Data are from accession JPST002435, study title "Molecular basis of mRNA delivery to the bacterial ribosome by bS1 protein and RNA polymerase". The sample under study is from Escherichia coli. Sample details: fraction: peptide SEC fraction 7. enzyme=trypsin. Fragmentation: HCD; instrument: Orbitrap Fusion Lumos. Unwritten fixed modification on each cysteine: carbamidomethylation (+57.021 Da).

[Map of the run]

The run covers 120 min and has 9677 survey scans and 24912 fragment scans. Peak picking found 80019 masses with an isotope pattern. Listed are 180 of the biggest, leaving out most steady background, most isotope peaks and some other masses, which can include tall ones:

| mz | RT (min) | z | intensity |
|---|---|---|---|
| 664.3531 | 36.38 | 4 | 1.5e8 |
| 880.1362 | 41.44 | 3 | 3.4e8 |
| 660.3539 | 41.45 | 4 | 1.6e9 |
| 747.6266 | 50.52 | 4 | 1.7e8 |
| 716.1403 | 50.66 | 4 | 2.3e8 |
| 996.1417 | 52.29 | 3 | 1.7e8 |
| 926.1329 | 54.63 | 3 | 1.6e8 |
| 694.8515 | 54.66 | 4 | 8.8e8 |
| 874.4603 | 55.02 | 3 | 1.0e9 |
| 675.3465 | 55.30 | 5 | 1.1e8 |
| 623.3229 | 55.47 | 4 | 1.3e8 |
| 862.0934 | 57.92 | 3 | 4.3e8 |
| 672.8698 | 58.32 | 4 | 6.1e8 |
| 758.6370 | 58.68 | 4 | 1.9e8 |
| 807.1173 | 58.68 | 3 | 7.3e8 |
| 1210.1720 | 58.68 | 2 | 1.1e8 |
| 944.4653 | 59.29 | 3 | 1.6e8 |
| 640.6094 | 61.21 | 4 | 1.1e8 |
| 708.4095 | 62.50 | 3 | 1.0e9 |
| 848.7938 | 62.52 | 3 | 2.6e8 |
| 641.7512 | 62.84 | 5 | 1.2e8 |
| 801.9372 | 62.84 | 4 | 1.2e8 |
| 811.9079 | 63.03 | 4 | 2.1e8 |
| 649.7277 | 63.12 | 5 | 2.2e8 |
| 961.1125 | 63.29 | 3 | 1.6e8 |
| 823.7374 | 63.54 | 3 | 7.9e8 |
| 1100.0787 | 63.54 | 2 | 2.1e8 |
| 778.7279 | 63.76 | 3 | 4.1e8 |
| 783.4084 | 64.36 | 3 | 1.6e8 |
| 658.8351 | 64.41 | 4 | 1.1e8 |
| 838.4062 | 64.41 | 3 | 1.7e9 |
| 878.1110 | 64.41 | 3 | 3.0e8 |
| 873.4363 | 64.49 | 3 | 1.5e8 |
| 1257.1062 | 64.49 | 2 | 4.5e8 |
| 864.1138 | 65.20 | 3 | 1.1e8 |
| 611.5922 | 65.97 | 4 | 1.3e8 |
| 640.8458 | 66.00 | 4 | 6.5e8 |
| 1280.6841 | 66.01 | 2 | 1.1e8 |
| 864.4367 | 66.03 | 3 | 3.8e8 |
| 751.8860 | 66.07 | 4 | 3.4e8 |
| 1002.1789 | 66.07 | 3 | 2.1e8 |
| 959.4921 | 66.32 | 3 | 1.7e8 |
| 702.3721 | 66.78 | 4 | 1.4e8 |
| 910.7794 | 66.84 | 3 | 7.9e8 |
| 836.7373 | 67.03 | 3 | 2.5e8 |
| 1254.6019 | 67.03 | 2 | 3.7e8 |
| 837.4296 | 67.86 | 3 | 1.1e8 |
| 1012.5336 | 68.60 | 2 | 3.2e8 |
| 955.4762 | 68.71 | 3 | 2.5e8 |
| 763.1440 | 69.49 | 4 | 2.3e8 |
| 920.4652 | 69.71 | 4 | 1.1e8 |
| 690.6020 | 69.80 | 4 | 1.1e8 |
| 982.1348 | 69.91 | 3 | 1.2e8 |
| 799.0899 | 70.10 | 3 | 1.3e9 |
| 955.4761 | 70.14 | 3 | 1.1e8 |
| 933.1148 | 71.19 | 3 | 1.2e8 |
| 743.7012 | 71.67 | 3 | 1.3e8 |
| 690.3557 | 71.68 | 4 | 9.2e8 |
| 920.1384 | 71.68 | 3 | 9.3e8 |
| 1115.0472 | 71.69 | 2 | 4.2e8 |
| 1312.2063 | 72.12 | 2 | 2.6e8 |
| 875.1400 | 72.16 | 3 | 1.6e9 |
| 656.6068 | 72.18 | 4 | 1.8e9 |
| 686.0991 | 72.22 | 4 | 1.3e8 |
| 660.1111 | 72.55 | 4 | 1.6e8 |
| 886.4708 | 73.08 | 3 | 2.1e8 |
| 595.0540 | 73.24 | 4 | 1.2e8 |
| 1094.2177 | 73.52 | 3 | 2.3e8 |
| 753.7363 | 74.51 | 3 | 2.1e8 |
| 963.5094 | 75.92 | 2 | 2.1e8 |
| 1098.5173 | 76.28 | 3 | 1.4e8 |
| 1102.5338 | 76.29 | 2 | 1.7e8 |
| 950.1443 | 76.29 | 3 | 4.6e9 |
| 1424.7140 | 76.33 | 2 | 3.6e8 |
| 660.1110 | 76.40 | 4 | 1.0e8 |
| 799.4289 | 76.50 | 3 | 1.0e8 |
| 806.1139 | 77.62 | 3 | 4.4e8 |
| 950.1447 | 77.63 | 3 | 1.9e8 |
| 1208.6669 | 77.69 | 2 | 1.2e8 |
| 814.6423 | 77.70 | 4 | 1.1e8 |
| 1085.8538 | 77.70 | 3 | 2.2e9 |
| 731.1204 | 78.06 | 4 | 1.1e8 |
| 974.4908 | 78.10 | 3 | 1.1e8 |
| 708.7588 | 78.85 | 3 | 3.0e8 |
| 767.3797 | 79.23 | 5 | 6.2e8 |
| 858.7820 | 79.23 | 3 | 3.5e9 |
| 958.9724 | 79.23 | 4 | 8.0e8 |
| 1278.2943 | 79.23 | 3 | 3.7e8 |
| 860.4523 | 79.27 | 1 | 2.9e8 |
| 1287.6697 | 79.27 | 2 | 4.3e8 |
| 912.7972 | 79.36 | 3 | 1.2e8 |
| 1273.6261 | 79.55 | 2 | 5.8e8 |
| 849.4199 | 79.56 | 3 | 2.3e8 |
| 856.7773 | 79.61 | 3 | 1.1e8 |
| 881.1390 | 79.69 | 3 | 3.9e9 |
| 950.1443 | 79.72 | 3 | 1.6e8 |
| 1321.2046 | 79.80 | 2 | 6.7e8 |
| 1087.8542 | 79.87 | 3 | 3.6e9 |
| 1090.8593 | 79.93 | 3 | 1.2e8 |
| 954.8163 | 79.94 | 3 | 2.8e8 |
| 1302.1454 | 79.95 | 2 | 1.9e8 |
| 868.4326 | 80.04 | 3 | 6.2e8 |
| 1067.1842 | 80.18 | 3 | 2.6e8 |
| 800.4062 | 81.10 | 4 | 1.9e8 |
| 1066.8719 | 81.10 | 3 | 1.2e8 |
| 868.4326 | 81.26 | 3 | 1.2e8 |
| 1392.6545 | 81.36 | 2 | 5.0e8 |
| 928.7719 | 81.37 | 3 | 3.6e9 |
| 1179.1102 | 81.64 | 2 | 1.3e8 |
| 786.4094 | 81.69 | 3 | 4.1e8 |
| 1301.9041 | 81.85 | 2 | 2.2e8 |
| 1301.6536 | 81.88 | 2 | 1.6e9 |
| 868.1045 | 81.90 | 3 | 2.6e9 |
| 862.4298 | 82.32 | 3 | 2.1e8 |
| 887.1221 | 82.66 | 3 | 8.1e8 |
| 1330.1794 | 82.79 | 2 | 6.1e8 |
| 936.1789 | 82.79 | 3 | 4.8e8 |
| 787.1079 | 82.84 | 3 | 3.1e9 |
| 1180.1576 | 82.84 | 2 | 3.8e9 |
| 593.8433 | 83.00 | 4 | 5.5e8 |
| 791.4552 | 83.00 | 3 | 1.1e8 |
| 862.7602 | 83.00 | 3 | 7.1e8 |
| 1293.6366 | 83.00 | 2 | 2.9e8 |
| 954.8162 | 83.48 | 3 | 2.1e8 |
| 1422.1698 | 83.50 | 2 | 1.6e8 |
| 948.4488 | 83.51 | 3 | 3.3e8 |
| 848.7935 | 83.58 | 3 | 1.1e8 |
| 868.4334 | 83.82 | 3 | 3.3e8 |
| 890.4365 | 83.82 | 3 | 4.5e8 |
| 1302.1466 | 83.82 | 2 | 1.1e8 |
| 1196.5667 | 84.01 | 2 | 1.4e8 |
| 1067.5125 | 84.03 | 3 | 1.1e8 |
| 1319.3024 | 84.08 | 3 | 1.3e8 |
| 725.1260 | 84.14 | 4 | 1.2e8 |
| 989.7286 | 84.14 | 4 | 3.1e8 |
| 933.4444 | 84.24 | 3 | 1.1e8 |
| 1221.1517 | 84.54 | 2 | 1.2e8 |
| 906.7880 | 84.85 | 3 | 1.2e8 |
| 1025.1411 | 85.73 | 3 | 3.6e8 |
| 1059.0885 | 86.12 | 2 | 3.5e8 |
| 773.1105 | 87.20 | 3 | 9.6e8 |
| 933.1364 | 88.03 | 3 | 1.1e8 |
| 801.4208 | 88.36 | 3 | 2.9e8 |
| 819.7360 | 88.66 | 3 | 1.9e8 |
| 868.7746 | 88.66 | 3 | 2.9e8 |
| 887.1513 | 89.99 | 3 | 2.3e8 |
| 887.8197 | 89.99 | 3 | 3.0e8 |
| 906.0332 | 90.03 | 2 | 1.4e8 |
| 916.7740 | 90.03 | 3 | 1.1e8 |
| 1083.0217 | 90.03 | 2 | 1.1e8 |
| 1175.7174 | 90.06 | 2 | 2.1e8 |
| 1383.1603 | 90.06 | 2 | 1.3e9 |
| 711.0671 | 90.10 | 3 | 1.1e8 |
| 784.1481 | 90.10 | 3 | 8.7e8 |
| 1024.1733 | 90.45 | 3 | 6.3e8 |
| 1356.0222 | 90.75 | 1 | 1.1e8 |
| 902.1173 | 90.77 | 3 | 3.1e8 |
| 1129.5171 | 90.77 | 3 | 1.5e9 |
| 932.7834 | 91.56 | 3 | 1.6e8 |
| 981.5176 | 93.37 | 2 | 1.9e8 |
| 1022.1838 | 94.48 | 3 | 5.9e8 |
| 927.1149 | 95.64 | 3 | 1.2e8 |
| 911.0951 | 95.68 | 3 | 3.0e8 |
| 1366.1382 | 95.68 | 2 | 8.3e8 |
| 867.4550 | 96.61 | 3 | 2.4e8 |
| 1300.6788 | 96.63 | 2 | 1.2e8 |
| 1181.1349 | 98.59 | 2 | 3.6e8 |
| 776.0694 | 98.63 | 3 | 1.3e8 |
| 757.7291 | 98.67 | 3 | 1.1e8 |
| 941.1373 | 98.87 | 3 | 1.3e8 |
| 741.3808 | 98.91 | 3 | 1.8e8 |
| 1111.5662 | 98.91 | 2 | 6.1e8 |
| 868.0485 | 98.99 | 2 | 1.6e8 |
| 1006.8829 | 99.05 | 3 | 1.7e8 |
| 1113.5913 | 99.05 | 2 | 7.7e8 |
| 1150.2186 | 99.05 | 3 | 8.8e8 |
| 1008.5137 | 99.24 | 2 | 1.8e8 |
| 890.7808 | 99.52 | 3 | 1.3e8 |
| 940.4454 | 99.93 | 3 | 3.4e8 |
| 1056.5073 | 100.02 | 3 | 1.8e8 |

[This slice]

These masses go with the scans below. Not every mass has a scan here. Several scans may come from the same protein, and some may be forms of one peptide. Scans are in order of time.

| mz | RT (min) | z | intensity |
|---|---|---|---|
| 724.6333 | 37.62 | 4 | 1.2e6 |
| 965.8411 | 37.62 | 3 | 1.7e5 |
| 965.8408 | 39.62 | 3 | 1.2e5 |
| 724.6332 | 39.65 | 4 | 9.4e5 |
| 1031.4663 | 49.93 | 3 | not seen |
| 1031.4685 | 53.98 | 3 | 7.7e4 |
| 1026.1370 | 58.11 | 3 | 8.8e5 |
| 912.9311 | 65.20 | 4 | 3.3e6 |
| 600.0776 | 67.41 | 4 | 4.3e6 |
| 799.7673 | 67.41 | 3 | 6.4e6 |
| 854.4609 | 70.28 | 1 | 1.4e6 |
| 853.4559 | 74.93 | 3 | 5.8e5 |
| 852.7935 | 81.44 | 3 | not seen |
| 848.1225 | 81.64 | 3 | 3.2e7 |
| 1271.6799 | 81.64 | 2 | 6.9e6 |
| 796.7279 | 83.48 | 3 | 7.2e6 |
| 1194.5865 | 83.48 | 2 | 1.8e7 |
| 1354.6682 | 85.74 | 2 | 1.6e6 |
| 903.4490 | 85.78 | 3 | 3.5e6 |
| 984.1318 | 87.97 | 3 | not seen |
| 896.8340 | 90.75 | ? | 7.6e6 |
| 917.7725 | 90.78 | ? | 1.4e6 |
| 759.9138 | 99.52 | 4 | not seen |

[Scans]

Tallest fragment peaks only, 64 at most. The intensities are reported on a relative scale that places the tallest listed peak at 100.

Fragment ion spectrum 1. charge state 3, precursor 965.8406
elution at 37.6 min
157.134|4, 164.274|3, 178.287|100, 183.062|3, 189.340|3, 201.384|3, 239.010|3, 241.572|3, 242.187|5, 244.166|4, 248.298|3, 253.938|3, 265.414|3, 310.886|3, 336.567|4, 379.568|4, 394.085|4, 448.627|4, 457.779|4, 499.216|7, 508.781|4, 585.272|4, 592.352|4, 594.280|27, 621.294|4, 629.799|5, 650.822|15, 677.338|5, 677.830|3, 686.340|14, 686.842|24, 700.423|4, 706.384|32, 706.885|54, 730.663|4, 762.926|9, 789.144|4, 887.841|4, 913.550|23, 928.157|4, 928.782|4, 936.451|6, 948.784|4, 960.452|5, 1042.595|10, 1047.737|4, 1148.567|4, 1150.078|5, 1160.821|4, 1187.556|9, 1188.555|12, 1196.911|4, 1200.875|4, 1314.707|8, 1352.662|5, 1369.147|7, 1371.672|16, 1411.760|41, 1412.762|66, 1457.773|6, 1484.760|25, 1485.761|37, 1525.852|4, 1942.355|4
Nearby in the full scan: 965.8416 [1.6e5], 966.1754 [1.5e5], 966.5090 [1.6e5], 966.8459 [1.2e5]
Rank 1: LGNTRPCTTADLALPGSQEPAEVTLRK (high)
Peak labels: 499.22 (PGSQE internal); 585.27 (b11-H2O(2+)); 594.28 (b11(2+)); 650.82 (b12(2+)); 677.34 (b13-H2O(2+)); 677.83 (b13-NH3(2+)); 686.34 (b13(2+)); 706.38 (y13(2+)); 706.89 (y13(2+) iso1); 762.93 (y14(2+)); 913.55 (y8); 1042.60 (y9); 1187.56 (b11); 1188.56 (b11 iso1); 1314.71 (y12); 1371.67 (b13); 1411.76 (y13); 1412.76 (y13 iso1); 1484.76 (b14); 1485.76 (b14 iso1)

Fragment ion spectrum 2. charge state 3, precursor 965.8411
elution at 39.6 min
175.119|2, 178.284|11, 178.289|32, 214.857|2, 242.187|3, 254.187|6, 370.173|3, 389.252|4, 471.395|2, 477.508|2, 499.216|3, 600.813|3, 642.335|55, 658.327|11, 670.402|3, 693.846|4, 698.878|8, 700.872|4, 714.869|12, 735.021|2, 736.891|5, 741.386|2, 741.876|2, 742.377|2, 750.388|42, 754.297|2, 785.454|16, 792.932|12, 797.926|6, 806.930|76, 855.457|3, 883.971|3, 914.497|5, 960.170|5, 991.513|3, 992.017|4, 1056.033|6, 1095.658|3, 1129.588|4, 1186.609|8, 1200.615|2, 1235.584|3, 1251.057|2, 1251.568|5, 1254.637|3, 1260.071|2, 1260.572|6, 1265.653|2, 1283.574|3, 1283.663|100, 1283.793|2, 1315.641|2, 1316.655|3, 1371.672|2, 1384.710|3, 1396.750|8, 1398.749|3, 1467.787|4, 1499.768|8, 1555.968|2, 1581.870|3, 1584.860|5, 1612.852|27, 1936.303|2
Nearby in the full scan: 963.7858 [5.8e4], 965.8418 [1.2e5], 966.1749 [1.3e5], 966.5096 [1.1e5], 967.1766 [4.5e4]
Rank 1: KLGNTRPCTTADLALPGSQEPAEVTLR (very high)
Peak labels: 175.12 (y1); 242.19 (b2); 370.17 (PGSQ internal); 389.25 (y3); 499.22 (PGSQE internal); 600.81 (b11(2+)); 642.34 (y12(2+)); 658.33 (b12(2+)); 670.40 (b6); 698.88 (y13(2+)); 714.87 (b13(2+)); 741.39 (b14-H2O(2+)); 741.88 (b14-NH3(2+)); 742.38 (b14-NH3(2+) iso1); 750.39 (b14(2+)); 785.45 (y7); 797.93 (b15-H2O(2+)); 806.93 (b15(2+)); 855.46 (b16(2+)); 883.97 (b17(2+)); 914.50 (y8); 960.17 (prec-NH3(3+)); 991.51 (b19(2+)); 992.02 (b19(2+) iso1); 1056.03 (b20(2+)); 1129.59 (b10); 1186.61 (y11); 1200.62 (b11); 1265.65 (y12-H2O); 1283.66 (y12); 1315.64 (b12); 1316.66 (b12 iso1); 1396.75 (y13); 1467.79 (y14); 1499.77 (b14); 1584.86 (a15); 1612.85 (b15)

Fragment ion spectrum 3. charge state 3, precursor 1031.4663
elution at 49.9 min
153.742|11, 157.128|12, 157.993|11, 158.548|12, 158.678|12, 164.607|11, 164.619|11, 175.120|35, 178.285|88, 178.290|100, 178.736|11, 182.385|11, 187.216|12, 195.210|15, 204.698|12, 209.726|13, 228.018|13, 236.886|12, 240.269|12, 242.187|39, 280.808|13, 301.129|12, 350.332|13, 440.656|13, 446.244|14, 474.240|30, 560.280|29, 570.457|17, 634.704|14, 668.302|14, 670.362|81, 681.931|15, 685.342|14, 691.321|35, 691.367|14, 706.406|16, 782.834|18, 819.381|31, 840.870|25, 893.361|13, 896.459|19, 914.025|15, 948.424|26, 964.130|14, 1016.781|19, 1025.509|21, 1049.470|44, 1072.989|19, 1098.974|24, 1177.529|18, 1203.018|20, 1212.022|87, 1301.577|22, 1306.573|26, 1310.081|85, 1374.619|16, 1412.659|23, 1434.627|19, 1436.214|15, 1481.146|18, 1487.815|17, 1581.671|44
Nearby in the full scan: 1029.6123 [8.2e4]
Rank 1: IMTGAPVPEGCEAVVM[Oxidation]QEQTEQMDNGVR (very high)
Peak labels: 175.12 (y1); 446.24 (a5); 474.24 (b5); 560.28 (y5); 670.36 (b7); 691.32 (y6); 819.38 (y7); 840.87 (y14(2+)); 896.46 (b9); 948.42 (y8); 1049.47 (y9); 1098.97 (y19(2+)); 1177.53 (y10); 1203.02 (y21-H2O(2+)); 1212.02 (y21(2+)); 1301.58 (y23-NH3(2+)); 1306.57 (y11); 1310.08 (y23(2+)); 1412.66 (b14); 1434.63 (y12); 1481.15 (y27-H2O(2+)); 1581.67 (y13)

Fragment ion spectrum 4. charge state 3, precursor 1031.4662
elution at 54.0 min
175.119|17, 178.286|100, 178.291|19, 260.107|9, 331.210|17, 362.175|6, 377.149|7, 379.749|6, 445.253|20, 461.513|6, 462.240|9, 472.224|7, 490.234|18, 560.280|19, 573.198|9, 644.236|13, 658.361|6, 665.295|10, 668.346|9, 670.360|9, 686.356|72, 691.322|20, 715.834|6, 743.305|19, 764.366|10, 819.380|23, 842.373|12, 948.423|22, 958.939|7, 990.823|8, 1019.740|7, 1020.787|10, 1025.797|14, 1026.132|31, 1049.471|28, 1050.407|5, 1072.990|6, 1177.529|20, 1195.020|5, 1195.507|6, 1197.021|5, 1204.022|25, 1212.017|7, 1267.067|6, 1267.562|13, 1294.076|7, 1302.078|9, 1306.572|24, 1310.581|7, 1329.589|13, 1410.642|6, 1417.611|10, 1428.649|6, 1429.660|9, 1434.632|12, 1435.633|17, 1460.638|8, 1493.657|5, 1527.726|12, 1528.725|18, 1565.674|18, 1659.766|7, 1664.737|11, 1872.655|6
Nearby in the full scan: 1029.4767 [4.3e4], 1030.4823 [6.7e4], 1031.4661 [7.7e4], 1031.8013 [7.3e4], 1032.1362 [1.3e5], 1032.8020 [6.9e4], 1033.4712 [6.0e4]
The same precursor as scan 3, but 4 min later. A modification may sit on another residue here, which would move the fragments between the two sites. Recurring here: scan 3's y5, y6, y7, y8, y9, y10, y11 and y12.
Rank 1: IM[Oxidation]TGAPVPEGCEAVVMQEQTEQMDNGVR (very high)
Peak labels: 175.12 (y1); 260.11 (MQ internal); 331.21 (y3); 362.18 (b3); 377.15 (M[Oxidation]TGA internal); 445.25 (y4); 462.24 (a5); 472.22 (b5-H2O); 490.23 (b5); 560.28 (y5); 573.20 (PEGCE internal); 644.24 (PEGCEA internal); 658.36 (a7); 668.35 (b7-H2O); 686.36 (b7); 691.32 (y6); 819.38 (y7); 948.42 (y8); 1025.80 (prec-NH3(3+)); 1026.13 (prec-NH3(3+) iso1); 1049.47 (y9); 1177.53 (y10); 1195.02 (y21-H2O(2+)); 1195.51 (y21-NH3(2+)); 1204.02 (y21(2+)); 1302.08 (y23(2+)); 1306.57 (y11); 1329.59 (b13); 1410.64 (b14-H2O); 1417.61 (y12-NH3); 1428.65 (b14); 1429.66 (b14 iso1); 1434.63 (y12); 1435.63 (y12 iso1); 1527.73 (b15); 1528.73 (b15 iso1); 1565.67 (y13); 1664.74 (y14)

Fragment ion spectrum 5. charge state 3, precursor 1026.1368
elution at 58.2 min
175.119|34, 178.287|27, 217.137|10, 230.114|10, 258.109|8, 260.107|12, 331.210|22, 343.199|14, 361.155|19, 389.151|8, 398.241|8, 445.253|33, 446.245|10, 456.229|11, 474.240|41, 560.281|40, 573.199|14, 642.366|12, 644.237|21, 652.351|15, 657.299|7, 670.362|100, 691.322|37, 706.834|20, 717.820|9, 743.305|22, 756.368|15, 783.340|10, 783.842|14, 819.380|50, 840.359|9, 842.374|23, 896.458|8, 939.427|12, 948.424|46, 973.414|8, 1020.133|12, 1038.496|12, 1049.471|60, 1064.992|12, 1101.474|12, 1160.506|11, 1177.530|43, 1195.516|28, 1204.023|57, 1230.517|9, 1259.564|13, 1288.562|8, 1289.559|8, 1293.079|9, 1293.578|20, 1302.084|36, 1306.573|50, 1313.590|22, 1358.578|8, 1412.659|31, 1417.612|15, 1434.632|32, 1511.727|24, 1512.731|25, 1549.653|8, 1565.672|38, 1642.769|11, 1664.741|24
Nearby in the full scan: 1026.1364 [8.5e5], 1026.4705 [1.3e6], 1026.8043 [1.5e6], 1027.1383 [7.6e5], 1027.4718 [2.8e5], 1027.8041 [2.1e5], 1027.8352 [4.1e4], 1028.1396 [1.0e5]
Against scan 4, the neutral mass is about 15.99 Da lighter. Recurring here: scan 4's y9, y10, y11, y12, y13, y14, y21(2+) and y23(2+). Shifted by that mass: that scan's b5 to 474.24, b7 to 670.36, b13 to 1313.59, b14 to 1412.66, b15 to 1511.73.
Rank 1: IMTGAPVPEGCEAVVMQEQTEQMDNGVR (very high)
Peak labels: 175.12 (y1); 217.14 (a2); 230.11 (QT internal); 258.11 (QE internal); 260.11 (MQ internal); 331.21 (y3); 361.16 (MTGA internal); 389.15 (MQE internal); 445.25 (y4); 446.25 (a5); 456.23 (b5-H2O); 474.24 (b5); 560.28 (y5); 573.20 (PEGCE internal); 642.37 (a7); 644.24 (PEGCEA internal); 652.35 (b7-H2O); 670.36 (b7); 691.32 (y6); 717.82 (y12(2+)); 783.34 (y13(2+)); 783.84 (y13(2+) iso1); 819.38 (y7); 896.46 (b9); 948.42 (y8); 1020.13 (prec-H2O(3+)); 1049.47 (y9); 1160.51 (y10-NH3); 1177.53 (y10); 1195.52 (y21-NH3(2+)); 1204.02 (y21(2+)); 1288.56 (y11-H2O); 1289.56 (y11-H2O iso1); 1293.08 (y23-H2O(2+)); 1293.58 (y23-NH3(2+)); 1302.08 (y23(2+)); 1306.57 (y11); 1313.59 (b13); 1412.66 (b14); 1417.61 (y12-NH3); 1434.63 (y12); 1511.73 (b15); 1512.73 (b15 iso1); 1565.67 (y13); 1642.77 (b16); 1664.74 (y14)

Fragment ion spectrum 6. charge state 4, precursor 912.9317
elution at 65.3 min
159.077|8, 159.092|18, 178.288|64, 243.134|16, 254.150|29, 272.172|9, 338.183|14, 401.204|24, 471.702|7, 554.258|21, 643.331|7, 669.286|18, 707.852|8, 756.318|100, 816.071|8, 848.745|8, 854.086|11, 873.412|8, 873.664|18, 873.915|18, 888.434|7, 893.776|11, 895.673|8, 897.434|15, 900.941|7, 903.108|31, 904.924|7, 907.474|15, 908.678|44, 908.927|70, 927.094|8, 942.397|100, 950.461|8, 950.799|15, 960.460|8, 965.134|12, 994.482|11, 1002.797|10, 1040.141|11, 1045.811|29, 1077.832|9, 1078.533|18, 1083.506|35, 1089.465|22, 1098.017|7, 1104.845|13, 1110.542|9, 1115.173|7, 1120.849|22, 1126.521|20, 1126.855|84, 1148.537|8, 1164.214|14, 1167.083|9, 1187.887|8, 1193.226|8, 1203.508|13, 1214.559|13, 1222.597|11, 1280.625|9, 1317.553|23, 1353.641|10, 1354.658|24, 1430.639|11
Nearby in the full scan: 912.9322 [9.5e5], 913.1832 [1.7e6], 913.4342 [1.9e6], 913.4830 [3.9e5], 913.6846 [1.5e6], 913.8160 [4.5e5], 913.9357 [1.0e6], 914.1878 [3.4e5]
Rank 1: ASIEIEIDHDVMTEEKLHQINNFWSDSEYR (very high)
Peak labels: 159.08 (b2); 159.09 (W immonium); 243.13 (IE internal); 254.15 (b3-H2O); 338.18 (y2); 401.20 (b4); 471.70 (y7(2+)); 554.26 (y4); 643.33 (b6); 669.29 (y5); 756.32 (y6); 816.07 (b21(3+)); 854.09 (b22(3+)); 873.41 (y28(4+)); 873.66 (y28(4+) iso1); 873.92 (y28(4+) iso2); 903.11 (b23(3+)); 904.92 (y14(2+)); 908.68 (prec-NH3(4+)); 908.93 (prec-NH3(4+) iso1); 942.40 (y7); 960.46 (y15-NH3(2+)); 965.13 (b24(3+)); 1002.80 (y24(3+)); 1045.81 (y25(3+)); 1083.51 (y26(3+)); 1089.47 (y8); 1098.02 (y17(2+)); 1126.52 (y27(3+)); 1148.54 (y18(2+)); 1164.21 (y28(3+)); 1193.23 (y29(3+)); 1203.51 (y9); 1222.60 (b11); 1280.63 (b22(2+)); 1317.55 (y10); 1353.64 (b12); 1430.64 (y11)

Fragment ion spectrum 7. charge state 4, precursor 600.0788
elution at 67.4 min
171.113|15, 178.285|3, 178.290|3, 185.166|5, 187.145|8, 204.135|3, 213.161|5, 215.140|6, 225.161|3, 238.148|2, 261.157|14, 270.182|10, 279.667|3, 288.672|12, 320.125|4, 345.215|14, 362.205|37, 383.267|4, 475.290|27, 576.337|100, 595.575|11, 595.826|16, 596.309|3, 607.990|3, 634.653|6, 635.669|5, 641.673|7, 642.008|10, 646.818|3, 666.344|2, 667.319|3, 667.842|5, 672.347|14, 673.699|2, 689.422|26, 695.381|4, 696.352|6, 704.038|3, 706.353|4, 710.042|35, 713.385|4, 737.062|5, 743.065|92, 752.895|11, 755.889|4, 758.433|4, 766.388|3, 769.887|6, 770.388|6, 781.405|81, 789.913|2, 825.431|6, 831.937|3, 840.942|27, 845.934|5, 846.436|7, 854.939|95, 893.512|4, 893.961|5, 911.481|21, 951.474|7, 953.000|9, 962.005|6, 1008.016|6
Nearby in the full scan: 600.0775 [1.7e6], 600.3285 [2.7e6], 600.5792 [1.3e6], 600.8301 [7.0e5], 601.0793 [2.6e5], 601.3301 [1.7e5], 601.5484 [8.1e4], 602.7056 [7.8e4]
Rank 1: GIVLLDHAERDGLDGFITITGGK (very high)
Peak labels: 171.11 (b2); 185.17 (IV-CO internal); 187.15 (IT-CO internal); 204.14 (y2); 213.16 (IV internal); 215.14 (IT internal); 238.15 (y5(2+)); 261.16 (y3); 270.18 (b3); 279.67 (y6-H2O(2+)); 288.67 (y6(2+)); 320.13 (DGF internal); 345.22 (y7(2+)); 362.21 (y4); 383.27 (b4); 475.29 (y5); 576.34 (y6); 595.58 (prec-H2O(4+)); 595.83 (prec-NH3(4+)); 596.31 (y17(3+)); 607.99 (b17(3+)); 634.65 (y18(3+)); 641.67 (b18(3+)); 642.01 (b18(3+) iso1); 672.35 (y19(3+)); 689.42 (y7); 695.38 (b13(2+)); 710.04 (y20(3+)); 743.07 (y21(3+)); 752.90 (b14(2+)); 781.41 (b15(2+)); 789.91 (y15(2+)); 825.43 (y16(2+)); 845.93 (b16-H2O(2+)); 846.44 (b16-H2O(2+) iso1); 854.94 (b16(2+)); 893.51 (y9); 893.96 (y17(2+)); 911.48 (b17(2+)); 951.47 (y18(2+)); 953.00 (b18-H2O(2+)); 962.01 (b18(2+)); 1008.02 (y19(2+))

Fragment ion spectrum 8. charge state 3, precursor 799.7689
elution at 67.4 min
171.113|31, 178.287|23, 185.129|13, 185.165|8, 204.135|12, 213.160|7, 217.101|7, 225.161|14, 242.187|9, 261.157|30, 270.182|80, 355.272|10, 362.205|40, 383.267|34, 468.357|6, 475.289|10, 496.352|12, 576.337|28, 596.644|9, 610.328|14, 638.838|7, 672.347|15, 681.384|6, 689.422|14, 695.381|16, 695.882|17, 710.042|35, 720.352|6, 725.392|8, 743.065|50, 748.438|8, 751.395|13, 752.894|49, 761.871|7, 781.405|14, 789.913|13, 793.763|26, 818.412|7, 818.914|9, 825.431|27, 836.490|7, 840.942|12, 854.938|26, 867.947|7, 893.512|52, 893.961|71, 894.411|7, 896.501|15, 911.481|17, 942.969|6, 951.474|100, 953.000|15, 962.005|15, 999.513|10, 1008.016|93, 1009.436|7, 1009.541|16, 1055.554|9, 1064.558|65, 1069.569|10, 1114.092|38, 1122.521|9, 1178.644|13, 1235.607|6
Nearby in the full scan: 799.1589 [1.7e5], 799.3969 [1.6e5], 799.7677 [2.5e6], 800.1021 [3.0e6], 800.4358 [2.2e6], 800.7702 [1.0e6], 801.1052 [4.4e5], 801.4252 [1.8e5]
The same neutral mass as scan 7, in a different charge state and at about the same time. The peaks in common include that scan's y9, y15(2+), y16(2+), y17(2+), y18(2+), y19(2+), y20(3+) and y21(3+).
Rank 1: GIVLLDHAERDGLDGFITITGGK (very high)
Peak labels: 171.11 (b2); 185.17 (IV-CO internal); 204.14 (y2); 213.16 (IV internal); 242.19 (a3); 261.16 (y3); 270.18 (b3); 355.27 (a4); 362.21 (y4); 383.27 (b4); 468.36 (a5); 475.29 (y5); 496.35 (b5); 576.34 (y6); 610.33 (b11(2+)); 638.84 (b12(2+)); 689.42 (y7); 695.38 (b13(2+)); 695.88 (b13(2+) iso1); 710.04 (y20(3+)); 725.39 (y14(2+)); 743.07 (y21(3+)); 748.44 (b7); 752.89 (b14(2+)); 781.41 (b15(2+)); 789.91 (y15(2+)); 793.76 (prec-H2O(3+)); 825.43 (y16(2+)); 836.49 (y8); 854.94 (b16(2+)); 893.51 (y9); 893.96 (y17(2+)); 911.48 (b17(2+)); 942.97 (y18-NH3(2+)); 951.47 (y18(2+)); 953.00 (b18-H2O(2+)); 962.01 (b18(2+)); 999.51 (y19-NH3(2+)); 1008.02 (y19(2+)); 1009.54 (b19-H2O(2+)); 1055.55 (y20-H2O(2+)); 1064.56 (y20(2+)); 1114.09 (y21(2+)); 1178.64 (y12)

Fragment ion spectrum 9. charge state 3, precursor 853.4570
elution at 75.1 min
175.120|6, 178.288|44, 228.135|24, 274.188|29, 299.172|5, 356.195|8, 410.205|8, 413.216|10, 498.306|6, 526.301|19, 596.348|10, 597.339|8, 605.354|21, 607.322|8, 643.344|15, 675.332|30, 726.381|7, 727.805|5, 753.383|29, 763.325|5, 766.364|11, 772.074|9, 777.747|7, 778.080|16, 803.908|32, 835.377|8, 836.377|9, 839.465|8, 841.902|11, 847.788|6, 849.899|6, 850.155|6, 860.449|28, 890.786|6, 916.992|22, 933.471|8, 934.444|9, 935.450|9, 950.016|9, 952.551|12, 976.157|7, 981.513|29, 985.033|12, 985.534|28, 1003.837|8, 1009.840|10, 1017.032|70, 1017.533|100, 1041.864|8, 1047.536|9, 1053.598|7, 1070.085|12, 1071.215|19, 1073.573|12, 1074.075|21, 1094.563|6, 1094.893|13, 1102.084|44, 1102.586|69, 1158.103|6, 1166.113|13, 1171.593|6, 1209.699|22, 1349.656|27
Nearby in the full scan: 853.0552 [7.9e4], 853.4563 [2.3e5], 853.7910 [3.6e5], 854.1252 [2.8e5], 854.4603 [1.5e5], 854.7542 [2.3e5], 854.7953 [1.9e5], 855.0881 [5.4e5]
Rank 1: GAVQGIAELITRPGLM[Oxidation]NVDFADVR (very high)
Peak labels: 175.12 (y1); 228.14 (b3); 274.19 (y2); 299.17 (AVQ internal); 356.20 (b4); 413.22 (b5); 498.31 (a6); 526.30 (b6); 596.35 (b12-H2O(2+)); 597.34 (b7); 605.35 (b12(2+)); 607.32 (y5); 675.33 (y12(2+)); 726.38 (b8); 753.38 (y13(2+)); 777.75 (y21(3+)); 778.08 (y21(3+) iso1); 803.91 (y14(2+)); 839.47 (b9); 860.45 (y15(2+)); 916.99 (y16(2+)); 952.55 (b10); 981.51 (y17(2+)); 985.03 (y18-CH4SO(2+)); 985.53 (y18-CH4SO(2+) iso1); 1017.03 (y18(2+)); 1017.53 (y18(2+) iso1); 1053.60 (b11); 1070.09 (y20-CH4SO(2+)); 1073.57 (y19(2+)); 1074.08 (y19(2+) iso1); 1102.08 (y20(2+)); 1102.59 (y20(2+) iso1); 1166.11 (y21(2+)); 1209.70 (b12); 1349.66 (y12)

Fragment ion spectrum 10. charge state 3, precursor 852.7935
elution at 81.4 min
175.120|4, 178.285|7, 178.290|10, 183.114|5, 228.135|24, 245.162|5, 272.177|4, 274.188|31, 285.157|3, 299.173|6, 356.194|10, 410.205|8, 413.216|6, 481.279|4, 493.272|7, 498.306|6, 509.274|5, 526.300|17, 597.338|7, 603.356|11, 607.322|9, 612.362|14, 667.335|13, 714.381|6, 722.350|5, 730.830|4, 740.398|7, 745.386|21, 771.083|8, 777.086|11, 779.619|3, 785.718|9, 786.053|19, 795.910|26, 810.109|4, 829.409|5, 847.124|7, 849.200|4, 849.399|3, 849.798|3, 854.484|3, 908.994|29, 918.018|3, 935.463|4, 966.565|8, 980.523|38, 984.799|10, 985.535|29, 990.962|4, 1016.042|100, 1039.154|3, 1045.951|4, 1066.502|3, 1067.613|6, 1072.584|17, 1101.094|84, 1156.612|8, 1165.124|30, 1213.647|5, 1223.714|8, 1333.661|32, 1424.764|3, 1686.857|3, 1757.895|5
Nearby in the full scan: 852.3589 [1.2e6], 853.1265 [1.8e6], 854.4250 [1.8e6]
Against scan 9, the neutral mass is about 1.99 Da lighter. Shared peaks include scan 9's b3, b4, b5, b6, b7, y1, y2 and y5. Moved by the same mass, divided by the ion's charge: that scan's y17(2+) to 980.52, y18(2+) to 1016.04, y19(2+) to 1072.58, y20(2+) to 1101.09, y21(2+) to 1165.12.
Rank 1: GAVQGIAE[Methyl]LITRPGLMNVDFADVR (high)
Peak labels: 175.12 (y1); 228.14 (b3); 274.19 (y2); 285.16 (VQG internal); 299.17 (AVQ internal); 356.19 (b4); 413.22 (b5); 498.31 (a6); 509.27 (b6-NH3); 526.30 (b6); 597.34 (b7); 603.36 (b12-H2O(2+)); 607.32 (y5); 612.36 (b12(2+)); 667.34 (y12(2+)); 722.35 (y6); 740.40 (b8); 745.39 (y13(2+)); 777.09 (y21(3+)); 795.91 (y14(2+)); 810.11 (y22(3+)); 847.12 (prec-NH3(3+)); 908.99 (y16(2+)); 918.02 (b18(2+)); 935.46 (y8); 966.57 (b10); 980.52 (y17(2+)); 1016.04 (y18(2+)); 1066.50 (y9); 1067.61 (b11); 1072.58 (y19(2+)); 1101.09 (y20(2+)); 1156.61 (y21-NH3(2+)); 1165.12 (y21(2+)); 1223.71 (b12); 1333.66 (y12); 1686.86 (y15-NH3)

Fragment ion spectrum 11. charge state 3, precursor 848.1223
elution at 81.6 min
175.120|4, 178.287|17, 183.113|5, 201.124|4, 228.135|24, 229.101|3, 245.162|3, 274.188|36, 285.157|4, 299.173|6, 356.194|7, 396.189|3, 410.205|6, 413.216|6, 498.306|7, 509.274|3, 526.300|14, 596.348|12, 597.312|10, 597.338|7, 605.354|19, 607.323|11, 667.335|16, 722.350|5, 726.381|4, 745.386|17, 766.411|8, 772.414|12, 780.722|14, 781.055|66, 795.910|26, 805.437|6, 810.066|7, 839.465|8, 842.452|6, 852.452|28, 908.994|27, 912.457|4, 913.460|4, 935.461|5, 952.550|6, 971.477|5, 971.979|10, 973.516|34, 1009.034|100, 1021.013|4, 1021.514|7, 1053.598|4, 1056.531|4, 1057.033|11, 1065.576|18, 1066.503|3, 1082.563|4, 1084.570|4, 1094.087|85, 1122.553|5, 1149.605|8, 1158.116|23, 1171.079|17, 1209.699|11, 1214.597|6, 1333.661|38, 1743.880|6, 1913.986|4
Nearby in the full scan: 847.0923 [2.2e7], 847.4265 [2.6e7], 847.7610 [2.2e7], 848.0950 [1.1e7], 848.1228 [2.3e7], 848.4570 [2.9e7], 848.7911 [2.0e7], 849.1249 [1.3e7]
Against scan 10, this peptide measures about 14.01 Da lighter. The peaks in common include scan 10's y6, y8, y9, y12, y12(2+), y13(2+), y14(2+) and y16(2+). Shifted by that mass, divided by the ion's charge: that scan's b8 to 726.38, b10 to 952.55, b11 to 1053.60, b12 to 1209.70, b12(2+) to 605.35.
Rank 1: GAVQGIAELITRPGLMNVDFADVR (very high)
Peak labels: 175.12 (y1); 228.14 (b3); 274.19 (y2); 285.16 (VQG internal); 299.17 (AVQ internal); 356.19 (b4); 396.19 (b5-NH3); 413.22 (b5); 498.31 (a6); 509.27 (b6-NH3); 526.30 (b6); 596.35 (b12-H2O(2+)); 597.34 (b7); 605.35 (b12(2+)); 607.32 (y5); 667.34 (y12(2+)); 722.35 (y6); 726.38 (b8); 745.39 (y13(2+)); 772.41 (y21(3+)); 795.91 (y14(2+)); 805.44 (y22(3+)); 839.47 (b9); 842.45 (prec-NH3(3+)); 852.45 (y15(2+)); 908.99 (y16(2+)); 935.46 (y8); 952.55 (b10); 973.52 (y17(2+)); 1009.03 (y18(2+)); 1053.60 (b11); 1065.58 (y19(2+)); 1066.50 (y9); 1094.09 (y20(2+)); 1149.61 (y21-NH3(2+)); 1158.12 (y21(2+)); 1209.70 (b12); 1333.66 (y12)

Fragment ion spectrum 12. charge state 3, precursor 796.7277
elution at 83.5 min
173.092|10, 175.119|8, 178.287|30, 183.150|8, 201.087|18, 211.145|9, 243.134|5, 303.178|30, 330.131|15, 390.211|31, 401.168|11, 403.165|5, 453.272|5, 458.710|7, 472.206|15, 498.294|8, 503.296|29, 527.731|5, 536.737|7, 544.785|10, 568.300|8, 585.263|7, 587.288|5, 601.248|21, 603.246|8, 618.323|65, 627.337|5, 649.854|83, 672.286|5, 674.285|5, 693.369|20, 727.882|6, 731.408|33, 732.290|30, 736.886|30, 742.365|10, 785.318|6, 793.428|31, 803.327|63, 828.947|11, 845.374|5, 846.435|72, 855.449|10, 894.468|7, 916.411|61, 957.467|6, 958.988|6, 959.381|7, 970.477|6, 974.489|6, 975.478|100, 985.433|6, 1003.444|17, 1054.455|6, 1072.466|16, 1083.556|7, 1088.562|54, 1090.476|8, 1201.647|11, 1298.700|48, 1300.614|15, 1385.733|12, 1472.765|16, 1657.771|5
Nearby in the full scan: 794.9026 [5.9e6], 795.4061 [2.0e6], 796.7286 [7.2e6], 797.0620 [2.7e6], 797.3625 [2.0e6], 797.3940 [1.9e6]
Rank 1: AEEAAEMAISSPLLEDIDLSGAR (very high)
Peak labels: 173.09 (a2); 175.12 (y1); 183.15 (PL-CO internal); 201.09 (b2); 211.15 (PL internal); 243.13 (LE internal); 303.18 (y3); 330.13 (b3); 390.21 (y4); 401.17 (b4); 403.17 (AAEM internal); 453.27 (PLLE internal); 472.21 (b5); 503.30 (y5); 544.79 (y10(2+)); 568.30 (PLLED internal); 601.25 (b6); 618.32 (y6); 649.85 (y12(2+)); 693.37 (y13(2+)); 727.88 (y14-H2O(2+)); 731.41 (y7); 732.29 (b7); 736.89 (y14(2+)); 785.32 (b8-H2O); 793.43 (y15(2+)); 803.33 (b8); 828.95 (y16(2+)); 846.44 (y8); 894.47 (y17(2+)); 916.41 (b9); 957.47 (y9-H2O); 958.99 (y18(2+)); 975.48 (y9); 985.43 (b10-H2O); 1003.44 (b10); 1072.47 (b11-H2O); 1088.56 (y10); 1090.48 (b11); 1201.65 (y11); 1298.70 (y12); 1300.61 (b13); 1385.73 (y13); 1472.77 (y14); 1657.77 (b16)

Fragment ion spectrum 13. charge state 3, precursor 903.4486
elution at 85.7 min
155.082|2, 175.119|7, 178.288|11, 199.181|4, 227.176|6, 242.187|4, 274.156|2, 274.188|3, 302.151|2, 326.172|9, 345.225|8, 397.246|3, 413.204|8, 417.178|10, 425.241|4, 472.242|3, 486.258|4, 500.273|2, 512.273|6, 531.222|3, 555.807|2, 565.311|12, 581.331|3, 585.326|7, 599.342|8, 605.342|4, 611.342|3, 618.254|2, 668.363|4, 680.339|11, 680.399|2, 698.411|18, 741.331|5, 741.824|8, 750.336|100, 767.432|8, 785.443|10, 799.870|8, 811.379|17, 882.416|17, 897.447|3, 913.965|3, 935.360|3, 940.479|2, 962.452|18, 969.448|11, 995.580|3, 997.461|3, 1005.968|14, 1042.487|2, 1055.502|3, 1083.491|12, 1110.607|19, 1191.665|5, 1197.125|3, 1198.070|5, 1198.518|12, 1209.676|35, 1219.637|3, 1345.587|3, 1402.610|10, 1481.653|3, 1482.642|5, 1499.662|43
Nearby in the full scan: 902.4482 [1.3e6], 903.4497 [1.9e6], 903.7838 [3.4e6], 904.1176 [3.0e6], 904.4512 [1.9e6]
Rank 1: ILASDVVSPLDVPGFDNSAMDGYAVR (very high)
Peak labels: 155.08 (PG internal); 175.12 (y1); 199.18 (a2); 227.18 (b2); 274.19 (y2); 302.15 (PGF internal); 326.17 (PLD internal); 345.23 (y3); 397.25 (VSPL internal); 413.20 (SPLD internal); 417.18 (PGFD internal); 425.24 (PLDV internal); 500.27 (b5); 531.22 (PGFDN internal); 565.31 (y5); 581.33 (b6-H2O); 599.34 (b6); 618.25 (PGFDNS internal); 680.34 (y6); 680.40 (b7-H2O); 698.41 (b7); 741.33 (y14-H2O(2+)); 741.82 (y14-NH3(2+)); 750.34 (y14(2+)); 767.43 (b8-H2O); 785.44 (b8); 799.87 (y15(2+)); 811.38 (y7); 882.42 (y8); 897.45 (prec-H2O(3+)); 962.45 (y18(2+)); 969.45 (y9); 995.58 (b10); 997.46 (y19-NH3(2+)); 1005.97 (y19(2+)); 1055.50 (y20(2+)); 1083.49 (y10); 1110.61 (b11); 1191.67 (b12-H2O); 1198.52 (y11); 1209.68 (b12); 1345.59 (y12); 1402.61 (y13); 1481.65 (y14-H2O); 1482.64 (y14-NH3); 1499.66 (y14)

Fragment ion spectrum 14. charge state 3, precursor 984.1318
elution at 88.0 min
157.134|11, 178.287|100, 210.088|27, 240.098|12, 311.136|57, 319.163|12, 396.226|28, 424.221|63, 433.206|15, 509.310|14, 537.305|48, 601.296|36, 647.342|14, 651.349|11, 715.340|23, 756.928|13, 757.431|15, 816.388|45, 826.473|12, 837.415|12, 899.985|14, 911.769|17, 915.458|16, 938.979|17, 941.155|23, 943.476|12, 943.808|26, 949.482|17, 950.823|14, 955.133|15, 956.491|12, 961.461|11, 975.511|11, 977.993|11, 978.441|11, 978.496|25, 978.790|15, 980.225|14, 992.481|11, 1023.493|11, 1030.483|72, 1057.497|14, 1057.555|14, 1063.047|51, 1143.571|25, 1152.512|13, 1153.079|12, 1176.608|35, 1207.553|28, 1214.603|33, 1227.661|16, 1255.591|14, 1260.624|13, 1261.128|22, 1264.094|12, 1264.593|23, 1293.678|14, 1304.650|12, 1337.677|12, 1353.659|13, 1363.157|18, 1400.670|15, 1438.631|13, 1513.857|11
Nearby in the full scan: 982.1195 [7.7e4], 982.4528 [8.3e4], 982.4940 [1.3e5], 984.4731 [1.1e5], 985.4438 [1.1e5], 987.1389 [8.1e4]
Rank 1: [Gln->pyro-Glu]-QQALINGEWLDANNGEAIDVTNPANGDK (very high)
Peak labels: 240.10 (b2); 311.14 (b3); 319.16 (y3); 396.23 (a4); 424.22 (b4); 433.21 (y4); 509.31 (a5); 537.31 (b5); 601.30 (y6); 651.35 (b6); 715.34 (y7); 816.39 (y8); 837.42 (b8); 915.46 (y9); 1023.49 (b9); 1030.48 (y10); 1057.50 (y20(2+)); 1143.57 (y11); 1207.55 (y23(2+)); 1214.60 (y12); 1255.59 (y24-NH3(2+)); 1264.09 (y24(2+)); 1264.59 (y24(2+) iso1); 1400.67 (y14)

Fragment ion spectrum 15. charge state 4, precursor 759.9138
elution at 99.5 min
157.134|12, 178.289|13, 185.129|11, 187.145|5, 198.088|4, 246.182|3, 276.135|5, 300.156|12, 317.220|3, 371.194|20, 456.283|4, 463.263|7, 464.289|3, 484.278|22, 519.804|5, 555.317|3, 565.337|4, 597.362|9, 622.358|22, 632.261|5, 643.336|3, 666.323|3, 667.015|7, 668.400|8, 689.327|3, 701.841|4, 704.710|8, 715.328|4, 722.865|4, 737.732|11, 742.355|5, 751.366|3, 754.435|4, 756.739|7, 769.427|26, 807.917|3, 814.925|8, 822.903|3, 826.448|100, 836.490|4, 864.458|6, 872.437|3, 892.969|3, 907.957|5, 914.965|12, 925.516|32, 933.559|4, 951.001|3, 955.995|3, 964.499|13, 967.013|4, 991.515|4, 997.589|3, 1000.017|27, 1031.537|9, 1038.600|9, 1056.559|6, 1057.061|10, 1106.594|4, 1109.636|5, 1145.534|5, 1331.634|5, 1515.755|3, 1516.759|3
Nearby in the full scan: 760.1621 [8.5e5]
Rank 1: ALDAIIASVTESLKEGDDVALVGFGTFAVK (very high)
Peak labels: 157.13 (a2); 185.13 (b2); 246.18 (y2); 300.16 (b3); 317.22 (y3); 371.19 (b4); 456.28 (a5); 463.26 (y9(2+)); 464.29 (y4); 484.28 (b5); 519.80 (y10(2+)); 565.34 (y5); 597.36 (b6); 622.36 (y6); 668.40 (b7); 769.43 (y7); 826.45 (y8); 836.49 (b9-H2O); 914.97 (b18(2+)); 925.52 (y9); 956.00 (b19-NH3(2+)); 964.50 (b19(2+)); 1000.02 (b20(2+)); 1038.60 (y10); 1056.56 (b21(2+)); 1057.06 (b21(2+) iso1); 1109.64 (y11)

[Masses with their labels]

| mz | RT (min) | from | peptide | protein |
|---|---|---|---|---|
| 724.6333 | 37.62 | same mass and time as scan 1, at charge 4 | LGNTRPCTTADLALPGSQEPAEVTLRK | glpA |
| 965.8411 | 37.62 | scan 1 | LGNTRPCTTADLALPGSQEPAEVTLRK | glpA |
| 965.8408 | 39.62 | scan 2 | KLGNTRPCTTADLALPGSQEPAEVTLR | glpA |
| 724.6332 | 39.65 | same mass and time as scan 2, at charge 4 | KLGNTRPCTTADLALPGSQEPAEVTLR | glpA |
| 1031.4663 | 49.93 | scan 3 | IMTGAPVPEGCEAVVM[Oxidation]QEQTEQMDNGVR | moeA |
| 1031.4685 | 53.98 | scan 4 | IM[Oxidation]TGAPVPEGCEAVVMQEQTEQMDNGVR | moeA |
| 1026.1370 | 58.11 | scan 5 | IMTGAPVPEGCEAVVMQEQTEQMDNGVR | moeA |
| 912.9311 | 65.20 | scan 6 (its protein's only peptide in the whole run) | ASIEIEIDHDVMTEEKLHQINNFWSDSEYR | Single stranded DNA-binding protein (A0A0H3JDB0) (rests on one peptide) |
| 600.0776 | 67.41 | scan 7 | GIVLLDHAERDGLDGFITITGGK | glpA |
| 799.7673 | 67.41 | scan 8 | GIVLLDHAERDGLDGFITITGGK | glpA |
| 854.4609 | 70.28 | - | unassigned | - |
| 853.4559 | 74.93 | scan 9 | GAVQGIAELITRPGLM[Oxidation]NVDFADVR | ftsZ |
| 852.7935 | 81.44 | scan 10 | GAVQGIAE[Methyl]LITRPGLMNVDFADVR | ftsZ |
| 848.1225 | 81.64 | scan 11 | GAVQGIAELITRPGLMNVDFADVR | ftsZ |
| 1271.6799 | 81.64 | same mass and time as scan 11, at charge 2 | GAVQGIAELITRPGLMNVDFADVR | ftsZ |
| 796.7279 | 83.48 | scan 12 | AEEAAEMAISSPLLEDIDLSGAR | ftsZ |
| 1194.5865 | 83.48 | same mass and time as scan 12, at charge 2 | AEEAAEMAISSPLLEDIDLSGAR | ftsZ |
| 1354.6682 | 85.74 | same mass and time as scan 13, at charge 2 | ILASDVVSPLDVPGFDNSAMDGYAVR | moeA |
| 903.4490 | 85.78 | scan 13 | ILASDVVSPLDVPGFDNSAMDGYAVR | moeA |
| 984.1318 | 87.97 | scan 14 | [Gln->pyro-Glu]-QQALINGEWLDANNGEAIDVTNPANGDK | gabD |
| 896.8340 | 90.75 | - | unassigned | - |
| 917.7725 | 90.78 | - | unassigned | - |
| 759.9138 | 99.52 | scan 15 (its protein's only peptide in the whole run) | ALDAIIASVTESLKEGDDVALVGFGTFAVK | hupB (rests on one peptide) |

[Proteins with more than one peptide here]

- Scans 1, 2, 7 and 8: 3 peptides of Anaerobic glycerol-3-phosphate dehydrogenase subunit A (glpA, P0A9C1). These scans cover residues 332-354 and 372-399 of its 542 residues.
- Scans 3, 4, 5 and 13: 2 peptides of Molybdopterin molybdenumtransferase (moeA, P12281). These scans cover residues 39-64 and 98-125 of its 411 residues.
- Scans 9, 10, 11 and 12: 2 peptides of Cell division protein FtsZ (ftsZ, P0A9A8). These scans cover residues 191-214 and 236-258 of its 383 residues.